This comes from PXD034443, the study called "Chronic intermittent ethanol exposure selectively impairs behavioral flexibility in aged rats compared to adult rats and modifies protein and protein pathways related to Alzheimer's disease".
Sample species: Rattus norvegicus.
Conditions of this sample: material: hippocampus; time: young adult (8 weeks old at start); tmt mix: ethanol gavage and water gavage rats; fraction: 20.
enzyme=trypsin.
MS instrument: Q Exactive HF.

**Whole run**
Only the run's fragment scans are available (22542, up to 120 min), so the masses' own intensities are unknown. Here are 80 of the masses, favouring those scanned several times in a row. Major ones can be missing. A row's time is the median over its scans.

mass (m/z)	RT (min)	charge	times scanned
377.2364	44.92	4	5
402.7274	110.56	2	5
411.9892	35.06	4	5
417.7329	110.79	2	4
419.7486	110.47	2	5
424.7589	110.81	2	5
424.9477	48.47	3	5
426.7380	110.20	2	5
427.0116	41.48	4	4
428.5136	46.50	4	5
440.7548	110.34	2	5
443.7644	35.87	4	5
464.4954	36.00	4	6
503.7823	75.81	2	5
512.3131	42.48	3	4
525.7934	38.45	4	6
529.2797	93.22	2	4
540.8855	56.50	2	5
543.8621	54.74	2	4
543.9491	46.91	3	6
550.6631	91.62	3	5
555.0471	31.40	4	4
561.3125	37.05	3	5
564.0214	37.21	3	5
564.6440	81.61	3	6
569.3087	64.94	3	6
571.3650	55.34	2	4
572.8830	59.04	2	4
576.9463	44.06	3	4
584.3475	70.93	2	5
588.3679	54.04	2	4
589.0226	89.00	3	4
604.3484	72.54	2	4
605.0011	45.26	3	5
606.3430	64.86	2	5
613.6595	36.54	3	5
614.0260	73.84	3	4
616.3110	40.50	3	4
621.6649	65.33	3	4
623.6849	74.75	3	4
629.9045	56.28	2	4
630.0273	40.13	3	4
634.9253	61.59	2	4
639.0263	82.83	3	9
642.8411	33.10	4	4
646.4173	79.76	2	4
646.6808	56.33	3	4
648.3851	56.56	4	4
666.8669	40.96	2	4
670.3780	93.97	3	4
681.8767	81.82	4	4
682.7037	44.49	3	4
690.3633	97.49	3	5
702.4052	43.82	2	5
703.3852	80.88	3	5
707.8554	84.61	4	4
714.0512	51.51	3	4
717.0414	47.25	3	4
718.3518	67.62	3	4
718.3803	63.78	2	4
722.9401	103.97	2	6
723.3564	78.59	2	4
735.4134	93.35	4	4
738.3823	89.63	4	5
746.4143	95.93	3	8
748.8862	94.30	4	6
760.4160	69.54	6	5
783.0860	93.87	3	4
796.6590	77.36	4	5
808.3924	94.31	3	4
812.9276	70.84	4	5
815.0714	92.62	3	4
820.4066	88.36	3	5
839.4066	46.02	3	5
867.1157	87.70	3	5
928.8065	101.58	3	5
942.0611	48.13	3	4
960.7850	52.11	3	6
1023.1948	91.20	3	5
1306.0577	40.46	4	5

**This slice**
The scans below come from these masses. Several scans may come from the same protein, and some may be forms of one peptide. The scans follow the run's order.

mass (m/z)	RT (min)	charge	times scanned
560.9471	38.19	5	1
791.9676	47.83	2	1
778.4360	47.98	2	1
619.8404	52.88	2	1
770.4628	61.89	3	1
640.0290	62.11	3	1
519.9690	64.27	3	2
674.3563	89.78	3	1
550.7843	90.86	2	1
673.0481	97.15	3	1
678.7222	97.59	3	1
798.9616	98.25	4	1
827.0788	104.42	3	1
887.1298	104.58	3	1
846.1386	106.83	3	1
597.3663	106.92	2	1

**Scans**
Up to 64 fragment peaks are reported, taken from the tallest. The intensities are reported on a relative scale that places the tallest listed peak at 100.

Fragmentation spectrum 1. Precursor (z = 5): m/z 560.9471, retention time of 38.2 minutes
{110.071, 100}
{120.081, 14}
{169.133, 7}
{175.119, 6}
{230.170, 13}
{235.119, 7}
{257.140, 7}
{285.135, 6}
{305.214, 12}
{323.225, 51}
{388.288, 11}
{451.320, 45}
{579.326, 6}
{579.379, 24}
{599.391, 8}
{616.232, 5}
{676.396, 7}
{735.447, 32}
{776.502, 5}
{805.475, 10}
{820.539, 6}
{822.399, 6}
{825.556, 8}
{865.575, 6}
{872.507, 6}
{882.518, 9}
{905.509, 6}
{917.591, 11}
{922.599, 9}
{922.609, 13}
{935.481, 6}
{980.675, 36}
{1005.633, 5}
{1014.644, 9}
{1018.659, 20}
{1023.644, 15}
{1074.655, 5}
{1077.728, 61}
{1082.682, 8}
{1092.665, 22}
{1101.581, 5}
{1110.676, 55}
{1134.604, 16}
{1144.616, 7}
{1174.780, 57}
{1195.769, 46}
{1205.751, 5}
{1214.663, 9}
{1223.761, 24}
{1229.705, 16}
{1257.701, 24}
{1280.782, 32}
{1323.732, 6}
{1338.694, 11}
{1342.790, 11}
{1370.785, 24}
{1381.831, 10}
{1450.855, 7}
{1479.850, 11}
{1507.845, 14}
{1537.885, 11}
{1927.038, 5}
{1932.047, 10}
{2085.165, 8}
Best candidate: (+304.21)-K(+304.21)GAGTSLGTSSAPPPK(+304.21)K(+304.21) (confidence 99%)
Assignments: 1077.728 is y4, 1174.780 is y5, 1110.676 is b6, 1195.769 is a7, 451.320 is y1, 980.675 is y3, 1280.782 is b8, 579.379 is y5-NH3++, 1223.761 is b7, 1092.665 is b6-H2O, 1023.644 is b5, 305.214 is whole tag, 1537.885 is b11-H2O, 1381.831 is b9, 922.599 is b4, 1082.682 is a6, 1450.855 is b10-H2O, 865.575 is b3, 1205.751 is b7-H2O, 1005.633 is b5-H2O

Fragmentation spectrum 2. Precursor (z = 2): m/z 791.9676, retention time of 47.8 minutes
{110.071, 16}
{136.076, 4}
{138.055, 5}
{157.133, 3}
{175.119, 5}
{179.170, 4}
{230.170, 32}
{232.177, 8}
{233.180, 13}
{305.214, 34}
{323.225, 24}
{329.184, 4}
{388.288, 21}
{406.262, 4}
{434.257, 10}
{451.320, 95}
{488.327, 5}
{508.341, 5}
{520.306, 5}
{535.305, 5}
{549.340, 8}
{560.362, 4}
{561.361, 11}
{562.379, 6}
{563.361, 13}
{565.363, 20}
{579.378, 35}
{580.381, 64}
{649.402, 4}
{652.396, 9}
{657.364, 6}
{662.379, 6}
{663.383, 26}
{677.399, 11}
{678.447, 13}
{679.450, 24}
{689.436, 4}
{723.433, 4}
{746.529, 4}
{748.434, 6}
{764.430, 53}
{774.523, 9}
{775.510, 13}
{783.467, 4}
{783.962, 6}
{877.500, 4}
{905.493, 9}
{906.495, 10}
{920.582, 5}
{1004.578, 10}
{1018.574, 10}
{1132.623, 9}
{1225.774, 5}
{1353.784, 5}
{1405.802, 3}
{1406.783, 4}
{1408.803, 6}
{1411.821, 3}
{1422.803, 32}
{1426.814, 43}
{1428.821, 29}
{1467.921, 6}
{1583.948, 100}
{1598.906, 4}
Best candidate: (+304.21)-ETQEIINK(+304.21) (confidence 98%)
Assignments: 451.320 is y1, 305.214 is whole tag, 565.363 is y2, 678.447 is y3, 1018.574 is b6, 906.495 is b5 13C, 434.257 is b1, 905.493 is b5, 1132.623 is b7, 920.582 is y5, 535.305 is b2, 406.262 is a1, 877.500 is a5

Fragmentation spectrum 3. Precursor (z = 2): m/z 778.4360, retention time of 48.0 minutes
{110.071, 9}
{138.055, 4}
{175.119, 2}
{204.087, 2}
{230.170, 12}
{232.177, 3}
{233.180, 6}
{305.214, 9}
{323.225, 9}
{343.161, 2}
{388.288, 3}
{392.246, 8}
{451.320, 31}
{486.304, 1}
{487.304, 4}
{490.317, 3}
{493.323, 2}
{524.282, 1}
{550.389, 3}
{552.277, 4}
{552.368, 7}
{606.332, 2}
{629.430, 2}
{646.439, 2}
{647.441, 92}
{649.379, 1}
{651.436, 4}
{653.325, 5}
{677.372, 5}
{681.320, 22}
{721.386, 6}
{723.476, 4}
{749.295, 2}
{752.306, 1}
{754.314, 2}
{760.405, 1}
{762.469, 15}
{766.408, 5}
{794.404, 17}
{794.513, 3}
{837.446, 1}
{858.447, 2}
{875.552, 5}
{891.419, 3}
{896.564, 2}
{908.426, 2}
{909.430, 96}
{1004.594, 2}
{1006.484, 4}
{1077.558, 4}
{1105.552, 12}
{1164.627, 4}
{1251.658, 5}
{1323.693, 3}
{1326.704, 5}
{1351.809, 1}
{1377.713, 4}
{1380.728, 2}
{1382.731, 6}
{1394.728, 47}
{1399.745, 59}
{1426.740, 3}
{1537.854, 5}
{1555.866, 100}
Best candidate: (+304.21)-SC(+57.02)EIDPVK(+304.21) (confidence 99%)
Assignments: 1555.866 is p, 909.430 is b5, 647.441 is y3, 451.320 is y1, 681.320 is b3, 794.404 is b4, 762.469 is y4, 1105.552 is b7, 305.214 is whole tag, 392.246 is b1, 766.408 is a4, 653.325 is a3, 875.552 is y5, 1006.484 is b6, 1164.627 is y7, 552.277 is b2, 1077.558 is a7, 891.419 is b5-H2O, 550.389 is y2, 1004.594 is y6, 629.430 is y3-H2O, 524.282 is a2

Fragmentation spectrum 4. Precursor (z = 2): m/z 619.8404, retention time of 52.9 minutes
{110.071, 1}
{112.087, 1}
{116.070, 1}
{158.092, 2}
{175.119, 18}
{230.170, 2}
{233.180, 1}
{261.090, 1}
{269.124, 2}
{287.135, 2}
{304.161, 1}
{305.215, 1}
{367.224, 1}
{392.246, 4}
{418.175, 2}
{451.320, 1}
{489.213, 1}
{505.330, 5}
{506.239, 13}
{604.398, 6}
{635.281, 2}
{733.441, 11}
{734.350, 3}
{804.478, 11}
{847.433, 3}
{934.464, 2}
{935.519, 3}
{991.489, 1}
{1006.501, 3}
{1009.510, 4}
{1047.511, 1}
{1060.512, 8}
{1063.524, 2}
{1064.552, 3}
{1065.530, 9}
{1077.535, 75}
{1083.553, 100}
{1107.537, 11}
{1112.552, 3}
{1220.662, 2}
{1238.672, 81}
Best candidate: (+304.21)-SIVEAMER (confidence 99%)
Assignments: 1238.672 is p, 175.119 is y1, 506.239 is y4, 804.478 is b5, 733.441 is b4, 604.398 is b3, 505.330 is b2, 392.246 is b1, 935.519 is b6, 1064.552 is b7, 734.350 is y6, 847.433 is y7, 287.135 is y2-NH3, 418.175 is y3-NH3, 158.092 is y1-NH3, 635.281 is y5, 112.087 is imm(R-NH3), 305.215 is whole tag, 304.161 is y2, 489.213 is y4-NH3

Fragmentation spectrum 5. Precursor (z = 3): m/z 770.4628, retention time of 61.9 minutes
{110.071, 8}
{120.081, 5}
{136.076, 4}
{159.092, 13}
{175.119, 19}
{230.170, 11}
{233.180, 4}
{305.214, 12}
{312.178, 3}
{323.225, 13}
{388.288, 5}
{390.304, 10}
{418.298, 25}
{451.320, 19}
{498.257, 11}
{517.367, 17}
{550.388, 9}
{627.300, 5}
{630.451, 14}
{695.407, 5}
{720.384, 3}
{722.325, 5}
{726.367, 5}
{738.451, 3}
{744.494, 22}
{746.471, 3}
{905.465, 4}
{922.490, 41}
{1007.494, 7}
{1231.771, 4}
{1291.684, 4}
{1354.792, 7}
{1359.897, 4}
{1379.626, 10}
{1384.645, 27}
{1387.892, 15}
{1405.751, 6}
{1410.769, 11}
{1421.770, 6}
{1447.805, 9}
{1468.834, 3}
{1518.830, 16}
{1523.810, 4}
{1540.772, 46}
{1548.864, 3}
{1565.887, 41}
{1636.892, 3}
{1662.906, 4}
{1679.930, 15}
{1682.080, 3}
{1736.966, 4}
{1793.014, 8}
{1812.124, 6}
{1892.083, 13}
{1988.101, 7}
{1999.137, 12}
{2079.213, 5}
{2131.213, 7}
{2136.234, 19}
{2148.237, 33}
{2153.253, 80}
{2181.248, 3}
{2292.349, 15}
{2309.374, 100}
Best candidate: (+304.21)-IVLNPNK(+304.21)PVVEWHR (confidence 99%)
Assignments: 2309.374 is p, 1565.887 is y10, 922.490 is y7, 418.298 is b1, 744.494 is b4, 175.119 is y1, 517.367 is b2, 1679.930 is y11, 1387.892 is b7, 630.451 is b3, 1892.083 is y13, 159.092 is imm(W), 305.214 is whole tag, 498.257 is y3, 390.304 is a1, 1793.014 is y12, 110.071 is imm(H), 1354.792 is y8, 1812.124 is b11, 627.300 is y4, 726.367 is y5, 1662.906 is y11-NH3, 905.465 is y7-NH3, 1359.897 is a7, 1548.864 is y10-NH3, 312.178 is y2, 1468.834 is y9

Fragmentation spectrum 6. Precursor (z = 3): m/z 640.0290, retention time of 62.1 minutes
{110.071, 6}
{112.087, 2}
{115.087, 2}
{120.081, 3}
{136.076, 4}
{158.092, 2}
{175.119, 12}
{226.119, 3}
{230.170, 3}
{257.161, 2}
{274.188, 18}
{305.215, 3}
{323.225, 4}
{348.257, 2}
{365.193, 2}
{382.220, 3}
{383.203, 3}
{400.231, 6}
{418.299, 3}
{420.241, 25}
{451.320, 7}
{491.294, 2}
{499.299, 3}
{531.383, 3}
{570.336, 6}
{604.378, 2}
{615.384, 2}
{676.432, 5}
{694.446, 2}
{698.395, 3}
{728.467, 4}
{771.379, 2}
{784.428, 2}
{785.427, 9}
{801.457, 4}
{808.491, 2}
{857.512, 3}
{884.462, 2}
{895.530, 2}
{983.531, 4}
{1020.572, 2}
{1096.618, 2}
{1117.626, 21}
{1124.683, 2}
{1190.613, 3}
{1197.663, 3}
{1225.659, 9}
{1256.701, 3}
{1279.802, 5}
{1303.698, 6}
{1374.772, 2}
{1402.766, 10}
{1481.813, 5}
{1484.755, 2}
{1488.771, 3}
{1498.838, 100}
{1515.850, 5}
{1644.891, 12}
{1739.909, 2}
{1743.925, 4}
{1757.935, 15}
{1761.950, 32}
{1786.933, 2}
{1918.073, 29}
Best candidate: (+304.21)-DPQRPYELVIEVR (confidence 99%)
Assignments: 1498.838 is y12, 1918.073 is p, 420.241 is b1, 1117.626 is y9, 274.188 is y2, 175.119 is y1, 1644.891 is b11, 1402.766 is b9, 1303.698 is b8, 1481.813 is y12-NH3, 1515.850 is b10, 728.467 is y6, 801.457 is b4, 136.076 is imm(Y), 305.215 is whole tag, 1190.613 is b7, 1256.701 is y10-NH3, 226.119 is int. PQ, 382.220 is int. PQR, 857.512 is y7, 1020.572 is y8, 158.092 is y1-NH3, 257.161 is y2-NH3, 615.384 is y5, 784.428 is b4-NH3, 1374.772 is a9, 771.379 is int. PQRPYE, 112.087 is imm(R-NH3)

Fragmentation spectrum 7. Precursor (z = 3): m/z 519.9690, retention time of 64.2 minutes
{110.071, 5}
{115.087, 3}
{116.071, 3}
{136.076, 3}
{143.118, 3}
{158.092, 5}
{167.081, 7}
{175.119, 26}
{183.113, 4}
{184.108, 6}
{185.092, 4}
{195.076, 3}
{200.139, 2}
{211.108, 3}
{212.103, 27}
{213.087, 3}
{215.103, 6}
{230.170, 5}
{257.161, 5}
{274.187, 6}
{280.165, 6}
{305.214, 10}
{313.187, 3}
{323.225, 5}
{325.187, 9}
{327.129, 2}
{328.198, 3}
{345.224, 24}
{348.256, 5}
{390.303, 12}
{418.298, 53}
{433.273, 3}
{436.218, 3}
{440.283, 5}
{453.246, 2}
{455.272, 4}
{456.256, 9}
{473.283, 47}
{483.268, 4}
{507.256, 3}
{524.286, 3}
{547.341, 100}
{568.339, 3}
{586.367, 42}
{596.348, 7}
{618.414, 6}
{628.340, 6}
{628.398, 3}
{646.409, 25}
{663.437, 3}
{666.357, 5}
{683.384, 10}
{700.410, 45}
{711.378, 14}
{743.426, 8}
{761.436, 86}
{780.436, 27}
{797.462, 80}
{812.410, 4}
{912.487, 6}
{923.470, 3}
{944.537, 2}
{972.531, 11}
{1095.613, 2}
Best candidate: (+304.21)-LEVDPNIQAVR (confidence 99%)
Assignments: 547.341 is b2, 761.436 is b4, 797.462 is y7, 418.298 is b1, 473.283 is y4, 700.410 is y6, 586.367 is y5, 212.103 is int. PN, 780.436 is y7-NH3, 175.119 is y1, 646.409 is b3, 345.224 is y3, 390.303 is a1, 972.531 is b6, 683.384 is y6-NH3, 305.214 is whole tag, 456.256 is y4-NH3, 325.187 is int. PNI, 743.426 is b4-H2O, 215.103 is int. VD, 912.487 is y8, 184.108 is int. PN-CO, 618.414 is a3, 274.187 is y2, 257.161 is y2-NH3, 158.092 is y1-NH3, 455.272 is y4-H2O, 185.092 is int. DP-CO, 213.087 is int. DP, 313.187 is int. IQA, 328.198 is y3-NH3, 524.286 is int. PNIQA, 628.398 is b3-H2O, 327.129 is int. DPN, 453.246 is int. PNIQ, 944.537 is a6

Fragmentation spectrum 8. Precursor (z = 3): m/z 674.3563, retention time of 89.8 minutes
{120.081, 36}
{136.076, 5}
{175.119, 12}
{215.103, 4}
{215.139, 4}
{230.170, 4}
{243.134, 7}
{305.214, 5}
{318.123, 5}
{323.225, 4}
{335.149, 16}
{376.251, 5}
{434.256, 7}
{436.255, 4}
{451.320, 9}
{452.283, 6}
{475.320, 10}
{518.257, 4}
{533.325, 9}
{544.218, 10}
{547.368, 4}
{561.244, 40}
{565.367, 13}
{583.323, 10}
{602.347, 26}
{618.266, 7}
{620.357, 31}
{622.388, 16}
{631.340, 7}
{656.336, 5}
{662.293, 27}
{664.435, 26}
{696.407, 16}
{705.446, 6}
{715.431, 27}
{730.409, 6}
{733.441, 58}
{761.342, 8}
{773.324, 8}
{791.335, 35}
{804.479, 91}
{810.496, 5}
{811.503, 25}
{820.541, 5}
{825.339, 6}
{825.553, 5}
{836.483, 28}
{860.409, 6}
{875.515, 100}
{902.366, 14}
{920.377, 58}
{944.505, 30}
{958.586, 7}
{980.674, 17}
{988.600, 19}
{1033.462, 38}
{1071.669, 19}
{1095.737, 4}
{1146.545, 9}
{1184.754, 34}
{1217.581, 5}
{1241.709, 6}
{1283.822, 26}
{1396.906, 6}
Best candidate: (+304.21)-EVSLAALLEETPEC(+57.02)R (confidence 99%)
Assignments: 875.515 is b6, 804.479 is b5, 920.377 is y7, 733.441 is b4, 561.244 is y4, 1033.462 is y8, 791.335 is y6, 620.357 is b3, 662.293 is y5, 715.431 is b4-H2O, 602.347 is b3-H2O, 988.600 is b7, 335.149 is y2, 902.366 is y7-H2O, 175.119 is y1, 544.218 is y4-NH3, 533.325 is b2, 1146.545 is y9, 773.324 is y6-H2O, 434.256 is b1, 243.134 is int. LE, 705.446 is a4, 305.214 is whole tag, 1217.581 is y10, 318.123 is y2-NH3, 215.139 is int. LE-CO

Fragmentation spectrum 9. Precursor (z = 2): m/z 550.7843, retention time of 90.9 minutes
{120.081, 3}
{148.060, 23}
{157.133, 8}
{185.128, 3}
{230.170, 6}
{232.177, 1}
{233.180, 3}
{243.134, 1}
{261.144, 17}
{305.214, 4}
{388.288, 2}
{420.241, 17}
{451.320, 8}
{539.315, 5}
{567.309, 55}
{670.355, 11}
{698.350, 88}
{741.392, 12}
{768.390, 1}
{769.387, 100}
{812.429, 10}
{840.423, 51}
Best candidate: (+304.21)-DFMAALE (confidence 99%)
Assignments: 769.387 is b4, 698.350 is b3, 567.309 is b2, 840.423 is b5, 148.060 is y1, 420.241 is b1, 261.144 is y2, 741.392 is a4, 670.355 is a3, 812.429 is a5, 157.133 is int. AL-CO, 539.315 is a2, 305.214 is whole tag, 185.128 is int. AL, 120.081 is imm(F), 243.134 is y2-H2O

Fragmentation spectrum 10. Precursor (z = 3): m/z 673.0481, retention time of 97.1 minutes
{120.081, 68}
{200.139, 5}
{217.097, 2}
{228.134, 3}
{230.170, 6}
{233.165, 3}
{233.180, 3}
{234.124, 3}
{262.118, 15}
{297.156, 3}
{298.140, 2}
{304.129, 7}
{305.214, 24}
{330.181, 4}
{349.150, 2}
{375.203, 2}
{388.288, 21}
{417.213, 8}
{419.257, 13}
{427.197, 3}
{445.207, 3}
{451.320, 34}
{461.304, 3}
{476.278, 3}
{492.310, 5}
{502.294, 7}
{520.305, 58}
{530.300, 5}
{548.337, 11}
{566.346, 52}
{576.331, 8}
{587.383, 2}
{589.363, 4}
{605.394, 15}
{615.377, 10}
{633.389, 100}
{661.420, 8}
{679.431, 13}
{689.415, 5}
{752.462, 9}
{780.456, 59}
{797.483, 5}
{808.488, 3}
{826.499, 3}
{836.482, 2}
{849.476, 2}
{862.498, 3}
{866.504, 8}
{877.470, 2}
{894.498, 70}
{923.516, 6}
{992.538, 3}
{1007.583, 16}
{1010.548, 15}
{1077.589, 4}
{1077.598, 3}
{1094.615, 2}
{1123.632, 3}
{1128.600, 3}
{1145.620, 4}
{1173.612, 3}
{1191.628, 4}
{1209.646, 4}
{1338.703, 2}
Best candidate: (+304.21)-NTLFNLSN(-17.03)FLDK(+304.21) (confidence 90%)
Assignments: 633.389 is b3, 894.498 is b5, 120.081 is imm(F), 780.456 is b4, 520.305 is b2, 566.346 is y2, 451.320 is y1, 305.214 is whole tag, 1007.583 is b6, 262.118 is int. FN, 605.394 is a3, 1010.548 is y6, 419.257 is b1, 679.431 is y3, 548.337 is y2-H2O, 615.377 is b3-H2O, 752.462 is a4, 661.420 is y3-H2O, 866.504 is a5, 502.294 is b2-H2O, 923.516 is y5, 492.310 is a2, 200.139 is int. NL-CO, 1191.628 is b8, 1077.589 is b7-NH3, 826.499 is y4, 808.488 is y4-H2O, 992.538 is y6-H2O, 234.124 is int. FN-CO, 1173.612 is b8-H2O, 228.134 is int. NL, 1123.632 is y7, 445.207 is int. LSN(-17.03)F, 1094.615 is b7, 375.203 is int. LFN, 877.470 is b5-NH3, 298.140 is int. LSN(-17.03), 1338.703 is b9

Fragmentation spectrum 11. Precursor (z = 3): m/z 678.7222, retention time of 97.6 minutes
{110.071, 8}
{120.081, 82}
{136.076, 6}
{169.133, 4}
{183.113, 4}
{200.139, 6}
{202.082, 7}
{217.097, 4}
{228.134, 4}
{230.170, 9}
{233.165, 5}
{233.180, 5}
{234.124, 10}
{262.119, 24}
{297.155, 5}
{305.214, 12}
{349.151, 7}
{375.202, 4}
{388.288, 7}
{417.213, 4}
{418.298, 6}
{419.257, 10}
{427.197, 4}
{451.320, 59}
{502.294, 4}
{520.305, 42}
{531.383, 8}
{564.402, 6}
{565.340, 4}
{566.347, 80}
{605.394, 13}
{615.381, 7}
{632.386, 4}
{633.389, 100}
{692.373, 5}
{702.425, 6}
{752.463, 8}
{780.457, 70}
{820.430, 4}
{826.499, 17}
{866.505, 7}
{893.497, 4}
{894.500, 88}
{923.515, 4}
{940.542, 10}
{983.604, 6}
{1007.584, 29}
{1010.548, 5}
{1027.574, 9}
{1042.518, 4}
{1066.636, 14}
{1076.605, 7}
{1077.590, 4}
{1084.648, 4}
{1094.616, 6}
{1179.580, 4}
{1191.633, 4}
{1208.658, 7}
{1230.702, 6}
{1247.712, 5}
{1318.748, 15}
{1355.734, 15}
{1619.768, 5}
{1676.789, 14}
Compared with scan 10, the neutral mass is about 17.02 Da heavier. Shared peaks include scan 10's b3, b4, b5, b6, b7, y1, y2 and y4. Moved by the same mass: scan 10's b8 to 1208.658, b9 to 1355.734, y5 to 940.542, y6 to 1027.574.
Best candidate: (+304.21)-NTLFNLSNFLDK(+304.21) (confidence 99%)
Assignments: 633.389 is b3, 894.500 is b5, 120.081 is imm(F), 566.347 is y2, 780.457 is b4, 451.320 is y1, 520.305 is b2, 1007.584 is b6, 262.119 is int. FN, 826.499 is y4, 1355.734 is b9, 605.394 is a3, 305.214 is whole tag, 234.124 is int. FN-CO, 419.257 is b1, 940.542 is y5, 1027.574 is y6, 752.463 is a4, 866.505 is a5, 615.381 is b3-H2O, 202.082 is int. SN, 1076.605 is b7-H2O, 1208.658 is b8, 349.151 is int. SNF, 1094.616 is b7, 200.139 is int. NL-CO, 1010.548 is y6-NH3, 228.134 is int. NL, 502.294 is b2-H2O, 1077.590 is b7-NH3, 923.515 is y5-NH3, 375.202 is int. LFN, 1191.633 is b8-NH3

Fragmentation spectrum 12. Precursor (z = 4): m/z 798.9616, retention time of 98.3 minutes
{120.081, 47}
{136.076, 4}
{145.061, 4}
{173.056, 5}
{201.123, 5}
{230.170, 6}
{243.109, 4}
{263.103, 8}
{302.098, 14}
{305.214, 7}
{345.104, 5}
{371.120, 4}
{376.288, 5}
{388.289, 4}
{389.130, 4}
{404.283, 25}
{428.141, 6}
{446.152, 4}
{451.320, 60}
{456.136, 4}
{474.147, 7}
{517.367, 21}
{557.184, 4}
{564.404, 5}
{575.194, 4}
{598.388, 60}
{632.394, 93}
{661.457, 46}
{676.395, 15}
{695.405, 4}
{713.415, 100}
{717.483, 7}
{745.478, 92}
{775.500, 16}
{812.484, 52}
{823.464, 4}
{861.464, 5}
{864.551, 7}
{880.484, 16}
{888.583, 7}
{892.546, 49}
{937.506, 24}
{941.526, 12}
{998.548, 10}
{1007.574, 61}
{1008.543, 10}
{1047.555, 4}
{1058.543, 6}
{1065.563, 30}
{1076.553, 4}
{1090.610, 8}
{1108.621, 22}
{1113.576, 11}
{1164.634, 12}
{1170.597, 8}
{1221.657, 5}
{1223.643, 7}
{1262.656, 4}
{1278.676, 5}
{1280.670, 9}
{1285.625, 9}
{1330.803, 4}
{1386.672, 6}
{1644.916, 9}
Best candidate: (+304.21)-GSLGGFGGAGVGGITAVTVNQSLLNPLK(+304.21) (confidence 99%)
Assignments: 451.320 is y1, 120.081 is imm(F), 661.457 is y3, 1065.563 is b10, 937.506 is b8, 880.484 is b7, 775.500 is y4, 676.395 is b5, 1164.634 is b11, 1008.543 is b9, 1644.916 is b17-H2O, 305.214 is whole tag, 888.583 is y5, 564.404 is y2, 1278.676 is b13, 1221.657 is b12, 823.464 is b6, 243.109 is int. GGAG, 1047.555 is b10-H2O, 1330.803 is y9

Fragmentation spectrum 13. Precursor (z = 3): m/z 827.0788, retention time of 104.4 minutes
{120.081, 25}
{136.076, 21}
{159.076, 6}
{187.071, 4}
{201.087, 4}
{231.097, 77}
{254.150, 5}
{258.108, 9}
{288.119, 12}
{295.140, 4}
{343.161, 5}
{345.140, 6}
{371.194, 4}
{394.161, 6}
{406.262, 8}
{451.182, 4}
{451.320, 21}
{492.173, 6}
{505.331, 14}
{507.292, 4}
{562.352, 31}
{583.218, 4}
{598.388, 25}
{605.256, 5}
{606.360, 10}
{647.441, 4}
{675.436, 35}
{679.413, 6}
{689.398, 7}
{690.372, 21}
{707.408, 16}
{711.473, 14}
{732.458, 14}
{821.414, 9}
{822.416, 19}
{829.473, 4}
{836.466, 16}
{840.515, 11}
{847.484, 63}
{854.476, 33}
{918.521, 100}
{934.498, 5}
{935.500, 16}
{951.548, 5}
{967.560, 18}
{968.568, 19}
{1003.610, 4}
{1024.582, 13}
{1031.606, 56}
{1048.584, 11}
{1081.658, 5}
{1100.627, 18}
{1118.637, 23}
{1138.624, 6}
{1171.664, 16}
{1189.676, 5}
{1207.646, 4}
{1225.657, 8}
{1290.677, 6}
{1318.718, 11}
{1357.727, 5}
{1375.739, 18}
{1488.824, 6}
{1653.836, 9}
Best candidate: (+304.21)-TVGLGDAISAEGLFYSEAYPD (confidence 99%)
Assignments: 918.521 is b7, 231.097 is y2, 847.484 is b6, 1031.606 is b8, 675.436 is b4, 562.352 is b3, 120.081 is imm(F), 1118.637 is b9, 136.076 is imm(Y), 1375.739 is b12, 1100.627 is b9-H2O, 1171.664 is b10-H2O, 505.331 is b2, 732.458 is b5, 288.119 is int. SAE, 1318.718 is b11, 258.108 is int. AEG, 406.262 is b1, 1488.824 is b13, 394.161 is y3, 159.076 is int. SA, 345.140 is int. SAEG, 1189.676 is b10, 343.161 is int. GLGD, 1357.727 is b12-H2O, 451.182 is int. YSEA, 371.194 is int. AEGL, 1003.610 is a8, 829.473 is b6-H2O, 187.071 is int. DA, 647.441 is a4, 201.087 is int. AE

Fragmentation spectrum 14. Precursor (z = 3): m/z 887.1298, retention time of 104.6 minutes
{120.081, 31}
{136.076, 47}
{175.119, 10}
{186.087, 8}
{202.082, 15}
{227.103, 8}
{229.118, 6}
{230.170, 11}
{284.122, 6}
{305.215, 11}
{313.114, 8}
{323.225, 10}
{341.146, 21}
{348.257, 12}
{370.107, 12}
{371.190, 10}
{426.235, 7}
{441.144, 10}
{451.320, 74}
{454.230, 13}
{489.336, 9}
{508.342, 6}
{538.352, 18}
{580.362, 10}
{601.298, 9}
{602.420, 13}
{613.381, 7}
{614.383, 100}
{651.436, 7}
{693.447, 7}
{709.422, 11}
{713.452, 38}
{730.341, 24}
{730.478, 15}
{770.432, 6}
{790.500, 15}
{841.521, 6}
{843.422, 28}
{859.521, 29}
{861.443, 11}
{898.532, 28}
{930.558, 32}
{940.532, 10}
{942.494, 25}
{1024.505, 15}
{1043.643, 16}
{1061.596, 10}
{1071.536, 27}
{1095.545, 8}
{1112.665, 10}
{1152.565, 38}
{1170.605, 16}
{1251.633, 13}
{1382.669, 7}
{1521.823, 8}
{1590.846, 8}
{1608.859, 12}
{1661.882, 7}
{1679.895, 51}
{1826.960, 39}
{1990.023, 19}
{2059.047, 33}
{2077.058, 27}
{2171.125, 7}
Best candidate: (+304.21)-LAIQEALSM(+15.99)MVGAYSTLEGAQR (confidence 90%) or (+304.21)-LAIQEALSMM(+15.99)VGAYSTLEGAQR (confidence 10%)
Localization is not certain.
Assignments, assuming the first: 136.076 is imm(Y), 713.452 is b4-NH3, 1152.565 is y11, 930.558 is b6, 859.521 is b5, 1043.643 is b7, 730.478 is b4, 1024.505 is y9, 1251.633 is y12, 602.420 is b3, 861.443 is y8, 305.215 is whole tag, 371.190 is int. IQE, 175.119 is y1, 1112.665 is b8-H2O, 489.336 is b2, 1095.545 is y10, 1382.669 is y13

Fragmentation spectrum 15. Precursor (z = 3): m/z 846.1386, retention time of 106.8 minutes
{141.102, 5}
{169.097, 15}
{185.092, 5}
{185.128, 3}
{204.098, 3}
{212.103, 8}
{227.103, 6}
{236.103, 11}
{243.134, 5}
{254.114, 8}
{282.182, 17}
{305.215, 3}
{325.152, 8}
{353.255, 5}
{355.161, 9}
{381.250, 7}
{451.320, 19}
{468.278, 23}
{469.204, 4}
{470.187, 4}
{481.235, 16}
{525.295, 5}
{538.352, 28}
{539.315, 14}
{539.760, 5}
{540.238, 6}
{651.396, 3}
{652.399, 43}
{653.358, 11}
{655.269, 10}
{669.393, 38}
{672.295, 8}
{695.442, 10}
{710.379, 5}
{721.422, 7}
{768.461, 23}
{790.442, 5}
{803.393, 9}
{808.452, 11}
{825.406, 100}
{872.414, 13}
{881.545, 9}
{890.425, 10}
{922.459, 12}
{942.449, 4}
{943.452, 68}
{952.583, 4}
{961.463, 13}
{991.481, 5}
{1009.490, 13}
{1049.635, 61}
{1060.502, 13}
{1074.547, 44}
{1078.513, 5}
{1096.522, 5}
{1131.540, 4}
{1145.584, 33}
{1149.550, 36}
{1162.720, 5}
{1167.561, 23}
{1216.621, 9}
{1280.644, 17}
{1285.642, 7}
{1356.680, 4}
Best candidate: (+304.21)-YAIC(+47.98)SALAASALPALVMSK(+304.21) (confidence 90%)
Assignments: 943.452 is b6-H2O, 1049.635 is y7, 1074.547 is b7, 652.399 is b3, 669.393 is y3, 1145.584 is b8, 538.352 is y2, 768.461 is y4, 468.278 is b1, 451.320 is y1, 282.182 is int. ALP, 169.097 is int. PA, 539.315 is b2, 872.414 is b5-H2O, 961.463 is b6, 890.425 is b5, 1216.621 is b9, 881.545 is y5, 803.393 is b4, 1285.642 is b10-H2O, 381.250 is int. PALV, 1162.720 is y8, 141.102 is int. PA-CO, 1356.680 is b11-H2O, 952.583 is y6, 185.128 is int. AI, 305.215 is whole tag

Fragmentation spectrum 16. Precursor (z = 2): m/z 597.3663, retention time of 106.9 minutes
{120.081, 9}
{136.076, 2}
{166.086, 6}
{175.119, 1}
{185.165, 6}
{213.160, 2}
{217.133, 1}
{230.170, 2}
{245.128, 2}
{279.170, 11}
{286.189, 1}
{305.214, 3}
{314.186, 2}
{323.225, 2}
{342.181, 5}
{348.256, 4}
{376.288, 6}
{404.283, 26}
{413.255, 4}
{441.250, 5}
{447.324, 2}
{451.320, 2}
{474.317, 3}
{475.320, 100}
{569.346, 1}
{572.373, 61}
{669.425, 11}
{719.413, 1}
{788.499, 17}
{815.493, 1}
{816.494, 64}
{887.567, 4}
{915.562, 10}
Best candidate: (+304.21)-VAPPFVLF (confidence 99%)
Assignments: 475.320 is b2, 816.494 is b5, 572.373 is b3, 404.283 is b1, 788.499 is a5, 669.425 is b4, 279.170 is y2, 915.562 is b6, 120.081 is imm(F), 166.086 is y1, 185.165 is int. VL-CO, 376.288 is a1, 441.250 is int. PPFV, 342.181 is int. PPF, 887.567 is a6, 305.214 is whole tag, 213.160 is int. VL, 447.324 is a2, 245.128 is int. PF, 217.133 is int. PF-CO, 719.413 is y6

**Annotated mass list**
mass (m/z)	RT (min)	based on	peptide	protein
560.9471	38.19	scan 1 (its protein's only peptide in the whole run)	(+304.21)-K(+304.21)GAGTSLGTSSAPPPK(+304.21)K(+304.21)	Htr1a (rests on one peptide)
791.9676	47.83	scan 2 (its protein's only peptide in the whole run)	(+304.21)-ETQEIINK(+304.21)	Nucleic acid binding protein (A0ABK0KY47) (rests on one peptide)
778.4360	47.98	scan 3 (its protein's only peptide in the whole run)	(+304.21)-SC(+57.02)EIDPVK(+304.21)	Rasa3 (or a close relative) (rests on one peptide)
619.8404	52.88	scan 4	(+304.21)-SIVEAMER	Ppia
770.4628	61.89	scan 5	(+304.21)-IVLNPNK(+304.21)PVVEWHR	Adpgk
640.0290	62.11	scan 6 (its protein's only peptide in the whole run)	(+304.21)-DPQRPYELVIEVR	Pcdh10 (rests on one peptide)
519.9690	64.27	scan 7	(+304.21)-LEVDPNIQAVR	Krt8 (or a close relative)
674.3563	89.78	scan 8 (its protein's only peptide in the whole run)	(+304.21)-EVSLAALLEETPEC(+57.02)R	Ap4e1 (rests on one peptide)
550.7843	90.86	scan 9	(+304.21)-DFMAALE	Map4
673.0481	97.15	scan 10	(+304.21)-NTLFNLSN(-17.03)FLDK(+304.21)	Snap91 (or a close relative)
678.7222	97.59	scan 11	(+304.21)-NTLFNLSNFLDK(+304.21)	Snap91 (or a close relative)
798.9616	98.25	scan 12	(+304.21)-GSLGGFGGAGVGGITAVTVNQSLLNPLK(+304.21)	Krt8 (or a close relative)
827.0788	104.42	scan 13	(+304.21)-TVGLGDAISAEGLFYSEAYPD	Adpgk
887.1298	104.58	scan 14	(+304.21)-LAIQEALSM(+15.99)MVGAYSTLEGAQR (site uncertain)	Ecpas
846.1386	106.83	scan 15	(+304.21)-YAIC(+47.98)SALAASALPALVMSK(+304.21)	Rpl4
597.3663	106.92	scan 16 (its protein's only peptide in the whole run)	(+304.21)-VAPPFVLF	Uqcrq (rests on one peptide)

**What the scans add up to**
- Scans 5 and 13: 2 peptides of ADP-dependent glucokinase (Adpgk, G3V784). These scans cover residues 444-457 and 476-496 of its 496 residues.
- Scans 7 and 12: 2 peptides of Keratin, type II cytoskeletal 8 (Krt8, Q10758). These scans cover residues 50-88 of its 483 residues.